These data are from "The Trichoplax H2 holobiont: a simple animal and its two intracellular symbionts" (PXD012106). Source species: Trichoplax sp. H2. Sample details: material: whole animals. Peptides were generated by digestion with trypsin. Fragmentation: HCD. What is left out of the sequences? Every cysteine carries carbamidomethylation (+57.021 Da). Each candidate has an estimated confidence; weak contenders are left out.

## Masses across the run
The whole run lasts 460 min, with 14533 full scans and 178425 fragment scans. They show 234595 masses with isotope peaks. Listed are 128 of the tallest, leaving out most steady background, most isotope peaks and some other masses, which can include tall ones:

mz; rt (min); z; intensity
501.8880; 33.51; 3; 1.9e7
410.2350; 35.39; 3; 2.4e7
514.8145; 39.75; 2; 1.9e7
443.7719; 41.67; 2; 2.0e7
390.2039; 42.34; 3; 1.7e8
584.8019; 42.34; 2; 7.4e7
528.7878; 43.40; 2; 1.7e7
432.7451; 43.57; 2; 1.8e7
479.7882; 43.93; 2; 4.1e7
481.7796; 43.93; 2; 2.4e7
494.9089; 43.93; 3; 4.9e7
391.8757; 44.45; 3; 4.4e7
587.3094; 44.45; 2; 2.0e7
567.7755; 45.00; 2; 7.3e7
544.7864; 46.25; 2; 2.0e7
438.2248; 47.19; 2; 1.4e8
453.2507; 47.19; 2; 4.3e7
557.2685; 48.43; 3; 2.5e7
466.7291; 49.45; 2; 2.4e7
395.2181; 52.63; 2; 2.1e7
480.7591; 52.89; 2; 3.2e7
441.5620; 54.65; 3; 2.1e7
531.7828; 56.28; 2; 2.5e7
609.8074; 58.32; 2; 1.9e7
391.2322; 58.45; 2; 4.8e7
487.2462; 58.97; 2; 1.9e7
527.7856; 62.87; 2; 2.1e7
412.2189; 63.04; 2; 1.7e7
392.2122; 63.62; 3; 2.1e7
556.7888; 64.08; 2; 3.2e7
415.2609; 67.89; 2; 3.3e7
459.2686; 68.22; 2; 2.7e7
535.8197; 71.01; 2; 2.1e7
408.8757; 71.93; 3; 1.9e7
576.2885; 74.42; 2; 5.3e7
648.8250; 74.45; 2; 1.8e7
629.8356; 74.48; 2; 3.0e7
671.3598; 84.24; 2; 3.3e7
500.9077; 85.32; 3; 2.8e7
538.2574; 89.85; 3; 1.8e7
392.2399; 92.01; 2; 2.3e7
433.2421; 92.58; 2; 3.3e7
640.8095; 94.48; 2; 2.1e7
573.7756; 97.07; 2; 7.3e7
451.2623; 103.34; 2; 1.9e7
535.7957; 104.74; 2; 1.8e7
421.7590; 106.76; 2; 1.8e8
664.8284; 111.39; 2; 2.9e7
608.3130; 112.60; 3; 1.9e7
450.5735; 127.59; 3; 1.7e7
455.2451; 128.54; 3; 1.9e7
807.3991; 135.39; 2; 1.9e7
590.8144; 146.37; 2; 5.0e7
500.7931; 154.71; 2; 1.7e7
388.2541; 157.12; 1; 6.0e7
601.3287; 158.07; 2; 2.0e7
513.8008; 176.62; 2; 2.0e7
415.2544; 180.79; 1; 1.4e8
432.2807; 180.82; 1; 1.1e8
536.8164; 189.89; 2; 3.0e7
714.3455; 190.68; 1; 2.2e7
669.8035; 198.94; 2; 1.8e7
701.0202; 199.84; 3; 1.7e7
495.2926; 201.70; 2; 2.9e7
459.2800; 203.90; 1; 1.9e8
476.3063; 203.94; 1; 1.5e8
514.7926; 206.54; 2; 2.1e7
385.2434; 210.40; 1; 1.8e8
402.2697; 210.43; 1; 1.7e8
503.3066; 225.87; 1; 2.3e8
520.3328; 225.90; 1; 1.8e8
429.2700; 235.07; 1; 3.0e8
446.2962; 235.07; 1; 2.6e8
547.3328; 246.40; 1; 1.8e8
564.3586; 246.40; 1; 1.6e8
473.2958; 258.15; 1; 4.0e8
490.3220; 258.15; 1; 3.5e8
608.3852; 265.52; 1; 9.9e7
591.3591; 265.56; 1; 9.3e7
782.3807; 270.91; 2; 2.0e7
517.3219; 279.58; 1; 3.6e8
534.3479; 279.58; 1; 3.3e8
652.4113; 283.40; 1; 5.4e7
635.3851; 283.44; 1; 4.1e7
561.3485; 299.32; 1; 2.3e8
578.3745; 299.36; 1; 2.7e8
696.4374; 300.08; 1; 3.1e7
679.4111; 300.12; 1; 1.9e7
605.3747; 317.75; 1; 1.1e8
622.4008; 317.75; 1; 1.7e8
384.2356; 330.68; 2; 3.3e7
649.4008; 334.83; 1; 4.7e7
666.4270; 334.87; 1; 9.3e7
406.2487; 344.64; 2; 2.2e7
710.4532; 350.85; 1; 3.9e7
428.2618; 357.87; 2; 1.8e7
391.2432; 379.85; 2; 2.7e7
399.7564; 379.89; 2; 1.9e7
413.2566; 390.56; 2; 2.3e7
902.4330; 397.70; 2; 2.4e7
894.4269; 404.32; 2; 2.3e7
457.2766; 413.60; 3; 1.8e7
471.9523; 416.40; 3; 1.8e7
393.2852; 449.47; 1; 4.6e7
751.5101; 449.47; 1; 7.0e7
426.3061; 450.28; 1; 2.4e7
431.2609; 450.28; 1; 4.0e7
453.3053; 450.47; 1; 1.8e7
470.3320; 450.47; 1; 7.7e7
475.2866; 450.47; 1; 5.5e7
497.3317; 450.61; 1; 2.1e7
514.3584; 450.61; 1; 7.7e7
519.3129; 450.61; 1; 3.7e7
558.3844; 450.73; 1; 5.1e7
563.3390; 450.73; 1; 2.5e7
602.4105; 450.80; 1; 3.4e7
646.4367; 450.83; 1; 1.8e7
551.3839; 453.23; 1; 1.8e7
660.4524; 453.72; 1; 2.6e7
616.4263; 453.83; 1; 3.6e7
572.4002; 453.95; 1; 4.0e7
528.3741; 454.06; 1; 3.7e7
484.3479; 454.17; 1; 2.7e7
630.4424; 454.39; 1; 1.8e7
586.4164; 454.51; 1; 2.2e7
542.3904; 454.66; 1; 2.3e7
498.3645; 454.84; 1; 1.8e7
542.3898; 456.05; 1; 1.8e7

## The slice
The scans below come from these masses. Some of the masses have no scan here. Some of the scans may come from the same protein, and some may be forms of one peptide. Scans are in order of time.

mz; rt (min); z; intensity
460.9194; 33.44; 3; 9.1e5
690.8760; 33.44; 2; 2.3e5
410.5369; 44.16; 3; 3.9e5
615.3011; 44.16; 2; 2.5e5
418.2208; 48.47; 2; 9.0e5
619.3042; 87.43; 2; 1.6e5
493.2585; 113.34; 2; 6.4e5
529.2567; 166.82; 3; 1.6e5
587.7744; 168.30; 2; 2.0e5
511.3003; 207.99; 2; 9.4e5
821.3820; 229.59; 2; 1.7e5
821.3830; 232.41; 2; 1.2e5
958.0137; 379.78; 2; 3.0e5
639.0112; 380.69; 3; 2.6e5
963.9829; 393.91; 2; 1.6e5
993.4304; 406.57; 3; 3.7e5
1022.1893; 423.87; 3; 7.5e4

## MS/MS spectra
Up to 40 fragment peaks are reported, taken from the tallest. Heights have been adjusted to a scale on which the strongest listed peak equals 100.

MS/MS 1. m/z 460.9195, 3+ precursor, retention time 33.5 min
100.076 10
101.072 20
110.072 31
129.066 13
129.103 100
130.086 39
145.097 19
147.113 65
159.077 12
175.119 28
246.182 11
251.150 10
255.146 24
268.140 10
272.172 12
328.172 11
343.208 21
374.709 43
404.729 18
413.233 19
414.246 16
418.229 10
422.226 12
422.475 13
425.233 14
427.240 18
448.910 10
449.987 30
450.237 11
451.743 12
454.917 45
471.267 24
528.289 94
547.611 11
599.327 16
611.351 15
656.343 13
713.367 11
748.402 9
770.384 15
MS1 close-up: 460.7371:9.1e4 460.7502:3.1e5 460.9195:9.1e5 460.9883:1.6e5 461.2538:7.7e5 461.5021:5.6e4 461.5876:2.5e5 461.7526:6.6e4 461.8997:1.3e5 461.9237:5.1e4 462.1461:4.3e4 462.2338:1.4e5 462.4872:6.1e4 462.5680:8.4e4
Fragment assignments:
mz,ion
101.072,a1
129.066,int(GA)
159.077,int(TG)
175.119,y1
255.146,y2-NH3
268.140,b2-NH3
272.172,y2
343.208,y3
414.246,y4
418.229,b9-H2O²⁺
427.240,b9²⁺
454.917,parent-H2O³⁺
471.267,y5
528.289,y6
599.327,y7
611.351,b5
656.343,y8
713.367,y9
770.384,y10
Plausible peptides:
1. QRKPTGGGAGGAAPR: 0.99
Source protein: Protein transport protein Sec61 subunit beta (TRIADDRAFT_35611, B3RRE1, Trichoplax adhaerens)

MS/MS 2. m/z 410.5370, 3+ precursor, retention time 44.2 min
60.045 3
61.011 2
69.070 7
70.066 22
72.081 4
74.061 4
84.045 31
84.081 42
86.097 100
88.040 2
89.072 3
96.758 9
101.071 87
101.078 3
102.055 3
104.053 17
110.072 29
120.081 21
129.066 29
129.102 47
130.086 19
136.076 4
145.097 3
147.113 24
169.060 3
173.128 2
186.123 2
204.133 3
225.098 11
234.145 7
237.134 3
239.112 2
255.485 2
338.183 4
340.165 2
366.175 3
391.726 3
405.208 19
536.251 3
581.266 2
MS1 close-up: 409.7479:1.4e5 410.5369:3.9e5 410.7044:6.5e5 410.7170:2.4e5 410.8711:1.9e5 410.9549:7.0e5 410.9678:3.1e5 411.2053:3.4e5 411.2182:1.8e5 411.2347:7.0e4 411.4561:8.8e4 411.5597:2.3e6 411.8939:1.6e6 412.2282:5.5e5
Fragment assignments:
mz,ion
60.045,immonium S
72.081,immonium V
74.061,y1²⁺
84.045,immonium E-H2O
84.081,immonium K-NH3
86.097,immonium L/I
101.071,immonium Q
102.055,immonium E
104.053,immonium M
110.072,immonium H
129.102,y1-H2O
130.086,y1-NH3
147.113,y1
186.123,y2-H2O
204.133,y2
237.134,b2
338.183,a3
366.175,b3
405.208,y5
536.251,y6
581.266,b5
Plausible peptides:
1. VHESQIMGGSGK: 0.99
Source protein: Isovaleryl-CoA dehydrogenase, mitochondrial (TRIADDRAFT_27663, B3S1J5, Trichoplax adhaerens)

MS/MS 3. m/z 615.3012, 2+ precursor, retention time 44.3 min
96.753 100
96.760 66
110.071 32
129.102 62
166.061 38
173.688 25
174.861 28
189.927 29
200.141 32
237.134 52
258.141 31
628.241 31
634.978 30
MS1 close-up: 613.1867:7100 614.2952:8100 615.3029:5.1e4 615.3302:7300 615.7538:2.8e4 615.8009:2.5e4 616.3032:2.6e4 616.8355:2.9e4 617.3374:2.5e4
Fragment assignments:
mz,ion
110.071,immonium H
129.102,y1-H2O
237.134,b2
Plausible peptides:
1. VHESQIMGGSGK: 0.60
2. none of these: 0.40
Source protein: Isovaleryl-CoA dehydrogenase, mitochondrial (TRIADDRAFT_27663, B3S1J5, Trichoplax adhaerens), if the peptide is right

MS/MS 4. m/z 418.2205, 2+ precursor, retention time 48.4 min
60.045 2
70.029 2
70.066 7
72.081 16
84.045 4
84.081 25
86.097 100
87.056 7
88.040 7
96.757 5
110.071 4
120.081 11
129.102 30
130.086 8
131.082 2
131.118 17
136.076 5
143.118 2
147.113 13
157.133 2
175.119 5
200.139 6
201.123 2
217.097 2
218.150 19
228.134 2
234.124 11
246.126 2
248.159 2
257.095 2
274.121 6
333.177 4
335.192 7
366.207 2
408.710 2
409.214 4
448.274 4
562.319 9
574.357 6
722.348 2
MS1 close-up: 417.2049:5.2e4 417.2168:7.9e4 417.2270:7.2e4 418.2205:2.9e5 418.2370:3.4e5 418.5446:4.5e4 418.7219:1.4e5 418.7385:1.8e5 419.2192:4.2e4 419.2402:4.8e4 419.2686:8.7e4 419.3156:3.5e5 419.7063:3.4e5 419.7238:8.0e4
Fragment assignments:
mz,ion
60.045,immonium S
84.081,immonium K-NH3
86.097,immonium L/I
87.056,immonium N
129.102,y1-H2O
130.086,y1-NH3
147.113,y1
200.139,int(NL-CO)
201.123,int(LS)
228.134,int(NL)
246.126,a2
248.159,y2
274.121,b2
335.192,y3
409.214,parent-H2O²⁺
448.274,y4
562.319,y5
722.348,y6
Plausible peptides:
1. LCNLSTK: 0.99
Source protein: type I protein arginine methyltransferase (TRIADDRAFT_49708, B3RLW0, Trichoplax adhaerens)

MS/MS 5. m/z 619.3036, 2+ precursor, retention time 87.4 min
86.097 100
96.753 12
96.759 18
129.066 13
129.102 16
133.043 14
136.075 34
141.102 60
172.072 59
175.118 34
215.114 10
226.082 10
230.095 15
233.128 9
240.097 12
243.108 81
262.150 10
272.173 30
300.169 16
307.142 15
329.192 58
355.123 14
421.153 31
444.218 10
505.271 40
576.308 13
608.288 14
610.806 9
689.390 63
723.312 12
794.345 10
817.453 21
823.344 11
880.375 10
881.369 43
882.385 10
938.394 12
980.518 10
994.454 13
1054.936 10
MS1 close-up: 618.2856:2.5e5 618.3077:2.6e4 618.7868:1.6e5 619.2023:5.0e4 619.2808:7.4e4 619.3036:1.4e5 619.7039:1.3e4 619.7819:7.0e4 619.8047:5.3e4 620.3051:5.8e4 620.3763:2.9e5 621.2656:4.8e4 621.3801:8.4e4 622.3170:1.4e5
Fragment assignments:
mz,ion
86.097,immonium L/I
133.043,a1
136.075,immonium Y
175.118,y1
230.095,a2
329.192,y3-H2O
421.153,b3
505.271,y5
689.390,y7
817.453,y8
980.518,y9
Plausible peptides:
1. CPYQAIGTATR: 0.98
Source protein: EGF-like domain-containing protein (TRIADDRAFT_60818, B3S992, Trichoplax adhaerens)

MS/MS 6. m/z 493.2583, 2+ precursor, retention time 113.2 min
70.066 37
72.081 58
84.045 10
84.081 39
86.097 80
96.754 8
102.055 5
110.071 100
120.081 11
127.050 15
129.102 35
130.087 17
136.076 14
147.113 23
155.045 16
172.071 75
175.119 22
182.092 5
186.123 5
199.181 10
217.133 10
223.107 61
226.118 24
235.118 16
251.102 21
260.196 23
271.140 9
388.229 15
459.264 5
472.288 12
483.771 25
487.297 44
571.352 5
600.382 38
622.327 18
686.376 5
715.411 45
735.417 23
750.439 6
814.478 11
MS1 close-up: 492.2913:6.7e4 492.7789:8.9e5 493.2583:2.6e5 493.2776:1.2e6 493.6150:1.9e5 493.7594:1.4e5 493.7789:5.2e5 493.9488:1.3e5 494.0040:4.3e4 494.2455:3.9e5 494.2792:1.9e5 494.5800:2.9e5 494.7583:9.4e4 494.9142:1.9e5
Fragment assignments:
mz,ion
72.081,immonium V
86.097,immonium L/I
136.076,immonium Y
175.119,y1
223.107,a2
251.102,b2
459.264,y4
622.327,y5
735.417,y6
Plausible peptides:
1. SYLYNVAR: 0.98
Source protein: Isovaleryl-CoA dehydrogenase, mitochondrial (TRIADDRAFT_27663, B3S1J5, Trichoplax adhaerens)
Likely also present: GNVDIVNVR [z=2] - b2 172.071, b3 271.140, y3 388.229, y4 487.297, y5 600.382, y6 715.411, y7 814.478

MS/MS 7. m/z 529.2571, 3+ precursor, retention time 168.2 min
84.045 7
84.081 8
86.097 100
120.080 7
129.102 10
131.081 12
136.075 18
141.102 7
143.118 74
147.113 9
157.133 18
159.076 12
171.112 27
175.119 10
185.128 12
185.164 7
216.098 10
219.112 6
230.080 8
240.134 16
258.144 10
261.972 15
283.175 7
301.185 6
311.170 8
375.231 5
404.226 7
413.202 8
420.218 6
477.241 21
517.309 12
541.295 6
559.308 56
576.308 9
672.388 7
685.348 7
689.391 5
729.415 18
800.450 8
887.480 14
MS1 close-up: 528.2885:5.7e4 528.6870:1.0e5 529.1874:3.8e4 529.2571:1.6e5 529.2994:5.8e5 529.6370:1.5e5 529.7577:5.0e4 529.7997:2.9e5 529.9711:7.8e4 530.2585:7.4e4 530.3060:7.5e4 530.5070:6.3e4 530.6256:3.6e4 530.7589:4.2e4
Fragment assignments:
mz,ion
84.081,immonium K-NH3
86.097,immonium L/I
120.080,immonium F
129.102,y1-H2O
147.113,y1
404.226,y3
517.309,y4
685.348,y12²⁺
Plausible peptides:
1. TDTSAM[Oxidation]IAFDLAWK: 0.35
2. none of these: 0.65
Source protein: Uncharacterized protein (TRIADDRAFT_58320, B3S1K2, Trichoplax adhaerens), if the peptide is right
Likely also present: GLSAGIPSLDK [z=2] - b2 171.112, b3 258.144, y5 559.308, y6 672.388, y7 729.415, y8 800.450, y9 887.480

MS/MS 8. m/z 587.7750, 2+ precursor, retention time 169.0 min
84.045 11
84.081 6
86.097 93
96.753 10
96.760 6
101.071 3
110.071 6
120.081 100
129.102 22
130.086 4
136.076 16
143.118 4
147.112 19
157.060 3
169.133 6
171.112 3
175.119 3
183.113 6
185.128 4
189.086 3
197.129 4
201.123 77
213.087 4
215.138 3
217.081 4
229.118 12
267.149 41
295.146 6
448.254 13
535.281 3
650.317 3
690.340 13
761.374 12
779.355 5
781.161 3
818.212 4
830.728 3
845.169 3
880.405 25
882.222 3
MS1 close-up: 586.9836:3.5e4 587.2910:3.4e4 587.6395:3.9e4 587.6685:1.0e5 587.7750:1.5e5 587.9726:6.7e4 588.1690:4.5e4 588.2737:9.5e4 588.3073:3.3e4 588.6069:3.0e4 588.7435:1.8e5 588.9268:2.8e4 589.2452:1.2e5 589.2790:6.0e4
Fragment assignments:
mz,ion
84.045,immonium E-H2O
84.081,immonium K-NH3
120.081,immonium F
129.102,y1-H2O
130.086,y1-NH3
147.112,y1
267.149,a2
295.146,b2
448.254,y4
535.281,y5
650.317,y6
779.355,y7
880.405,y8
Plausible peptides:
1. FFTEDSPGFK: 0.99
Source protein: Protein transport protein Sec61 subunit beta (TRIADDRAFT_35611, B3RRE1, Trichoplax adhaerens)

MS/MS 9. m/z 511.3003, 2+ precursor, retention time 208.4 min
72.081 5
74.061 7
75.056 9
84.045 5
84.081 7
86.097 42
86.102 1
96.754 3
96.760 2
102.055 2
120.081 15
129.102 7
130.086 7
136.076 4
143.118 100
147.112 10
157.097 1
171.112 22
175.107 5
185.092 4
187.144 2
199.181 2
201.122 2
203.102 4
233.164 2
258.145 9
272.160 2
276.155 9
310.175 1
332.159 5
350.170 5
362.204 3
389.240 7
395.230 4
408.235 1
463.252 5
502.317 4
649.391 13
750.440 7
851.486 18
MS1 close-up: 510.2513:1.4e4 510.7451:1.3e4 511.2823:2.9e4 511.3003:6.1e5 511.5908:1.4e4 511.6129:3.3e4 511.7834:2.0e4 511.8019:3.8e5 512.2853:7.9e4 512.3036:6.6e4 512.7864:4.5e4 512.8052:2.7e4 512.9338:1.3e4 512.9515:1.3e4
Fragment assignments:
mz,ion
74.061,immonium T
84.045,immonium E-H2O
84.081,immonium K-NH3
86.097,immonium L/I
102.055,immonium E
120.081,immonium F
129.102,y1-H2O
130.086,y1-NH3
143.118,a2
147.112,y1
171.112,b2
175.107,int(TT-CO)
185.092,int(TT-H2O)
203.102,int(TT)
258.145,y2-H2O
272.160,b3
276.155,y2
332.159,int(TTF-H2O)
350.170,int(TTF)
362.204,int(TFL)
389.240,y3
463.252,int(ITTF)
502.317,y4
649.391,y5
750.440,y6
851.486,y7
Plausible peptides:
1. GITTFLIEK: 0.99
Source protein: Isovaleryl-CoA dehydrogenase, mitochondrial (TRIADDRAFT_27663, B3S1J5, Trichoplax adhaerens)

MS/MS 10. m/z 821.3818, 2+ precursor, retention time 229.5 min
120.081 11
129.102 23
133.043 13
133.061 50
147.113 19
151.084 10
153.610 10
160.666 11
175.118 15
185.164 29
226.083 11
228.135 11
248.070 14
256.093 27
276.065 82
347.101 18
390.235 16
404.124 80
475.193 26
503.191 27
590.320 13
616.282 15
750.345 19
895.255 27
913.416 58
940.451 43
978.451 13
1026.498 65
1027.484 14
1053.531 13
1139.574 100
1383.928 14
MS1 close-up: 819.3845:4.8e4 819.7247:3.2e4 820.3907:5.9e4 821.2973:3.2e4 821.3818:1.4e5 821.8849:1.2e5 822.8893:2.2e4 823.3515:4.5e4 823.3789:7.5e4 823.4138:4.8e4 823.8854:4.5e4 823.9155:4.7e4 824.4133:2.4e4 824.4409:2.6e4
Fragment assignments:
mz,ion
129.102,y1-H2O
133.043,immonium C(cam)
147.113,y1
228.135,int(AGV)
248.070,a2
276.065,b2
347.101,b3
390.235,y4
404.124,b4
475.193,a5
503.191,b5
590.320,y6
616.282,b6
750.345,y7
913.416,y8
1026.498,y9
1139.574,y10
Plausible peptides:
1. DCAGVILYCAEAATK: 0.99
Source protein: Isovaleryl-CoA dehydrogenase, mitochondrial (TRIADDRAFT_27663, B3S1J5, Trichoplax adhaerens)

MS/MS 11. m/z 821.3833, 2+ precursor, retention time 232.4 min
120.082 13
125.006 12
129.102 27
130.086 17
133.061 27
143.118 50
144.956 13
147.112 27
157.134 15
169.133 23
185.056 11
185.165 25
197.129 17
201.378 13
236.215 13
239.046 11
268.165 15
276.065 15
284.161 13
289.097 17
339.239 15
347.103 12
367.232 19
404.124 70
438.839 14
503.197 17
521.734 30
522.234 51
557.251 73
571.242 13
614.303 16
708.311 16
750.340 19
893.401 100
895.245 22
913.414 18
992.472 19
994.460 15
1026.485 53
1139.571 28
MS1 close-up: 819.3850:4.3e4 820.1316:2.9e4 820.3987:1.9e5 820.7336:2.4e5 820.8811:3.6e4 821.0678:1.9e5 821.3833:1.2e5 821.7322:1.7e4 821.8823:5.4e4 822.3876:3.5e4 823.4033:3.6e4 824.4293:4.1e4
The same precursor as scan 10, but 3 min later. The peaks in common include scan 10's b3, b4, b5, y1, y7, y8, y9 and y10.
Fragment assignments:
mz,ion
129.102,y1-H2O
130.086,y1-NH3
147.112,y1
276.065,b2
289.097,int(CAG)
347.103,b3
404.124,b4
503.197,b5
750.340,y7
913.414,y8
1026.485,y9
1139.571,y10
Plausible peptides:
1. DCAGVILYCAEAATK: 0.99
Source protein: Isovaleryl-CoA dehydrogenase, mitochondrial (TRIADDRAFT_27663, B3S1J5, Trichoplax adhaerens)
Likely also present: GIPVSGCLGDQQAALVGQCCLQK [z=3] - b3 268.165, b4 367.232, y5 708.311, y7 893.401, y8 992.472

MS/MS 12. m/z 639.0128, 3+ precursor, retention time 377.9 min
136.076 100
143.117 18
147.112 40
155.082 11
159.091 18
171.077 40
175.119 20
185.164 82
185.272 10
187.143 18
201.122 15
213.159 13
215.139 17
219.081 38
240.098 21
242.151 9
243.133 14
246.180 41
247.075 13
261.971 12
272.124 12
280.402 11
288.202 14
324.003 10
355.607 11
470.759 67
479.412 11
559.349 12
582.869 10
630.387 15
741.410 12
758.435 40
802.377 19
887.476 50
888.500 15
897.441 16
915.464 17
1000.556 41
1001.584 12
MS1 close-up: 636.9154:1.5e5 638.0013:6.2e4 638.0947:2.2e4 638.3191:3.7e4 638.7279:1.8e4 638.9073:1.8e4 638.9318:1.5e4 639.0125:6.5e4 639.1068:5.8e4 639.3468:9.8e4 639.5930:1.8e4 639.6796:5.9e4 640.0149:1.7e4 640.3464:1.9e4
Fragment assignments:
mz,ion
147.112,y1
185.164,a2
213.159,b2
215.139,int(IE-CO)
243.133,int(IE)
246.180,y2
272.124,int(AEA)
559.349,y5
630.387,y6
741.410,y7-NH3
758.435,y7
802.377,b8
887.476,y8
897.441,b9-H2O
915.464,b9
1000.556,y9
Plausible peptides:
1. VIGIDCSGIIEQAEAIVK: 0.99
Source protein: type I protein arginine methyltransferase (TRIADDRAFT_49708, B3RLW0, Trichoplax adhaerens)

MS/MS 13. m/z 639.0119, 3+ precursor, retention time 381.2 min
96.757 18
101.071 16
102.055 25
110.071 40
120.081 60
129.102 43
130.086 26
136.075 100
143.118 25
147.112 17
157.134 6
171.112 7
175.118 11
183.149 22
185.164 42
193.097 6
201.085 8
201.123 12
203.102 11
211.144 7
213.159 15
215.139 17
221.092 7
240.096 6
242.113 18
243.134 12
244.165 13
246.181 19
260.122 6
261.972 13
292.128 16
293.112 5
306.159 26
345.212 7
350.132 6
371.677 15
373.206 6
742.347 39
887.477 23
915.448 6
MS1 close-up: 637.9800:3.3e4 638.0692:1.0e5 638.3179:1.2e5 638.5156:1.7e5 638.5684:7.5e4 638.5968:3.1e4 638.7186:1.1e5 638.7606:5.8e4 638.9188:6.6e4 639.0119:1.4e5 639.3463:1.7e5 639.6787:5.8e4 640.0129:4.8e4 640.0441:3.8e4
The same precursor as scan 12, but 3 min later. Recurring here: scan 12's b2, y1, y2 and y8.
Fragment assignments:
mz,ion
101.071,immonium Q
102.055,immonium E
129.102,y1-H2O
130.086,y1-NH3
147.112,y1
185.164,a2
213.159,b2
246.181,y2
887.477,y8
Plausible peptides:
1. VIGIDCSGIIEQAEAIVK: 0.90
Source protein: type I protein arginine methyltransferase (TRIADDRAFT_49708, B3RLW0, Trichoplax adhaerens)

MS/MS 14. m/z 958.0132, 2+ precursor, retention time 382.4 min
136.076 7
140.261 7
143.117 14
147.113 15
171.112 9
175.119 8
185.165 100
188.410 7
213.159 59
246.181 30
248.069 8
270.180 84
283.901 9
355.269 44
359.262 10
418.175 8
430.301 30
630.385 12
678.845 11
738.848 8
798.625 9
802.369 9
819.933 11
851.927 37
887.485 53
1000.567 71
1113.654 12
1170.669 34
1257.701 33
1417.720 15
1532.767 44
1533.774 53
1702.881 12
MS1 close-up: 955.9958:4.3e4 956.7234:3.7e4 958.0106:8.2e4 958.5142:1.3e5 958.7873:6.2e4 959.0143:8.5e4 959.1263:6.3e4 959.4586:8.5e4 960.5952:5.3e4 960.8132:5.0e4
Same neutral mass as scan 13, at another charge. Recurring here: scan 13's b2, y1, y2 and y8.
Fragment assignments:
mz,ion
143.117,int(IG-CO)
147.113,y1
171.112,int(IG)
185.165,a2
213.159,b2
246.181,y2
248.069,int(CS)
270.180,b3
359.262,y3
418.175,int(CSGI)
430.301,y4
630.385,y6
802.369,b8
851.927,y16²⁺
887.485,y8
1000.567,y9
1113.654,y10
1170.669,y11
1257.701,y12
1417.720,y13
1532.767,y14
1533.774,y14 isotope
1702.881,y16
Plausible peptides:
1. VIGIDCSGIIEQAEAIVK: 0.99
Source protein: type I protein arginine methyltransferase (TRIADDRAFT_49708, B3RLW0, Trichoplax adhaerens)

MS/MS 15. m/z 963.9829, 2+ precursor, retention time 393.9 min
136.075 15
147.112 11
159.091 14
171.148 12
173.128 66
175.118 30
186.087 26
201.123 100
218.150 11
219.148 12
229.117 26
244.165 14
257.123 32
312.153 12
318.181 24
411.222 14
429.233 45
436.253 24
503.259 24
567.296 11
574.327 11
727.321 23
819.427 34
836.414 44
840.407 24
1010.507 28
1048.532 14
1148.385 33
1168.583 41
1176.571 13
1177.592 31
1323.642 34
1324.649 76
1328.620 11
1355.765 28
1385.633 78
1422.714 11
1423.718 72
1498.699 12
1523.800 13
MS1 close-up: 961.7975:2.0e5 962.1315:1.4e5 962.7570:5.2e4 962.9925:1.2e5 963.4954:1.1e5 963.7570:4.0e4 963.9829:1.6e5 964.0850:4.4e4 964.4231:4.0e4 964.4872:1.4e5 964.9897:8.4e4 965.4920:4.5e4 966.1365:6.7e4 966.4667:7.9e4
Fragment assignments:
mz,ion
147.112,y1
173.128,a2
201.123,b2
218.150,y2
229.117,int(LD)
411.222,b4-H2O
429.233,b4
436.253,y4
567.296,y5
727.321,y6
840.407,y7
1010.507,y9
1168.583,y11
1328.620,y12
1385.633,y13
Plausible peptides:
1. TVLDIGCGTGILCMFAAK: 0.90
Source protein: type I protein arginine methyltransferase (TRIADDRAFT_49708, B3RLW0, Trichoplax adhaerens)

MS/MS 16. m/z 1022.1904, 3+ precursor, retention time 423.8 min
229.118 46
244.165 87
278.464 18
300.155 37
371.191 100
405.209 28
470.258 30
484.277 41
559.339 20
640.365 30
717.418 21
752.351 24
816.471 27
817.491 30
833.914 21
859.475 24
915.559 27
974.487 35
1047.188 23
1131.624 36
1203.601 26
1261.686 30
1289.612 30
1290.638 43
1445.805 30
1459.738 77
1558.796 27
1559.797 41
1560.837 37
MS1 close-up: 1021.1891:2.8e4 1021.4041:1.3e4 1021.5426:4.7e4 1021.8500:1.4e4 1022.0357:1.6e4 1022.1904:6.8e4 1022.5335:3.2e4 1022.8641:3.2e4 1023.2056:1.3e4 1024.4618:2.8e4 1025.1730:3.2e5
Fragment assignments:
mz,ion
244.165,y2
559.339,y5
717.418,y7
816.471,y8
915.559,y9
974.487,b9
1131.624,y11
Plausible peptides:
1. TDLDSSIELSAENELAMLSEVVSATTLPK at M+1: 0.85
2. none of these: 0.15
Source protein: EGF-like domain-containing protein (TRIADDRAFT_60818, B3S992, Trichoplax adhaerens)

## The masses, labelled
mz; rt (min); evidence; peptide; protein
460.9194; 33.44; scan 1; QRKPTGGGAGGAAPR; Protein transport protein Sec61 subunit beta (B3RRE1)
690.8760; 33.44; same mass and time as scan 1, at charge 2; QRKPTGGGAGGAAPR; Protein transport protein Sec61 subunit beta (B3RRE1)
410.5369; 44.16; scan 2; VHESQIMGGSGK; Isovaleryl-CoA dehydrogenase, mitochondrial (B3S1J5)
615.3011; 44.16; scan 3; VHESQIMGGSGK (uncertain); Isovaleryl-CoA dehydrogenase, mitochondrial (B3S1J5), if the peptide is right
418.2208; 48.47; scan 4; LCNLSTK; type I protein arginine methyltransferase (B3RLW0)
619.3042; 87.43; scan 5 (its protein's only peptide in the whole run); CPYQAIGTATR; EGF-like domain-containing protein (B3S992) (rests on one peptide)
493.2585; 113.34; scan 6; SYLYNVAR; Isovaleryl-CoA dehydrogenase, mitochondrial (B3S1J5)
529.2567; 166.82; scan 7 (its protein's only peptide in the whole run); TDTSAM[Oxidation]IAFDLAWK (only a guess); Uncharacterized protein (B3S1K2), if the peptide is right (rests on one peptide)
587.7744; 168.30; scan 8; FFTEDSPGFK; Protein transport protein Sec61 subunit beta (B3RRE1)
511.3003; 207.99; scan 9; GITTFLIEK; Isovaleryl-CoA dehydrogenase, mitochondrial (B3S1J5)
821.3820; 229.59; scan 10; DCAGVILYCAEAATK; Isovaleryl-CoA dehydrogenase, mitochondrial (B3S1J5)
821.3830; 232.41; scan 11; DCAGVILYCAEAATK; Isovaleryl-CoA dehydrogenase, mitochondrial (B3S1J5)
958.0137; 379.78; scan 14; VIGIDCSGIIEQAEAIVK; type I protein arginine methyltransferase (B3RLW0)
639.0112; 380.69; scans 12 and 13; VIGIDCSGIIEQAEAIVK; type I protein arginine methyltransferase (B3RLW0)
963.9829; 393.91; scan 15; TVLDIGCGTGILCMFAAK; type I protein arginine methyltransferase (B3RLW0)
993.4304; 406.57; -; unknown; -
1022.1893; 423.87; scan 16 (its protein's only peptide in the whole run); TDLDSSIELSAENELAMLSEVVSATTLPK at M+1; EGF-like domain-containing protein (B3S992) (rests on one peptide)

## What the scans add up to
- Scans 1 and 8: 2 peptides of Protein transport protein Sec61 subunit beta (TRIADDRAFT_35611, B3RRE1, Trichoplax adhaerens). These scans cover residues 31-45 and 57-66 of its 95 residues.
- Scans 2, 6, 9, 10 and 11: 4 peptides of Isovaleryl-CoA dehydrogenase, mitochondrial (TRIADDRAFT_27663, B3S1J5, Trichoplax adhaerens). These scans cover residues 220-228, 259-270, 337-344 and 355-369 of its 424 residues. Scan 3 may belong here too.
- Scans 4, 12, 13, 14 and 15: 3 peptides of type I protein arginine methyltransferase (TRIADDRAFT_49708, B3RLW0, Trichoplax adhaerens). These scans cover residues 42-59, 65-82 and 310-316 of its 322 residues.
- Scans 5 and 16: 2 peptides of EGF-like domain-containing protein (TRIADDRAFT_60818, B3S992, Trichoplax adhaerens). These scans cover residues 208-218 and 391-419 of its 704 residues.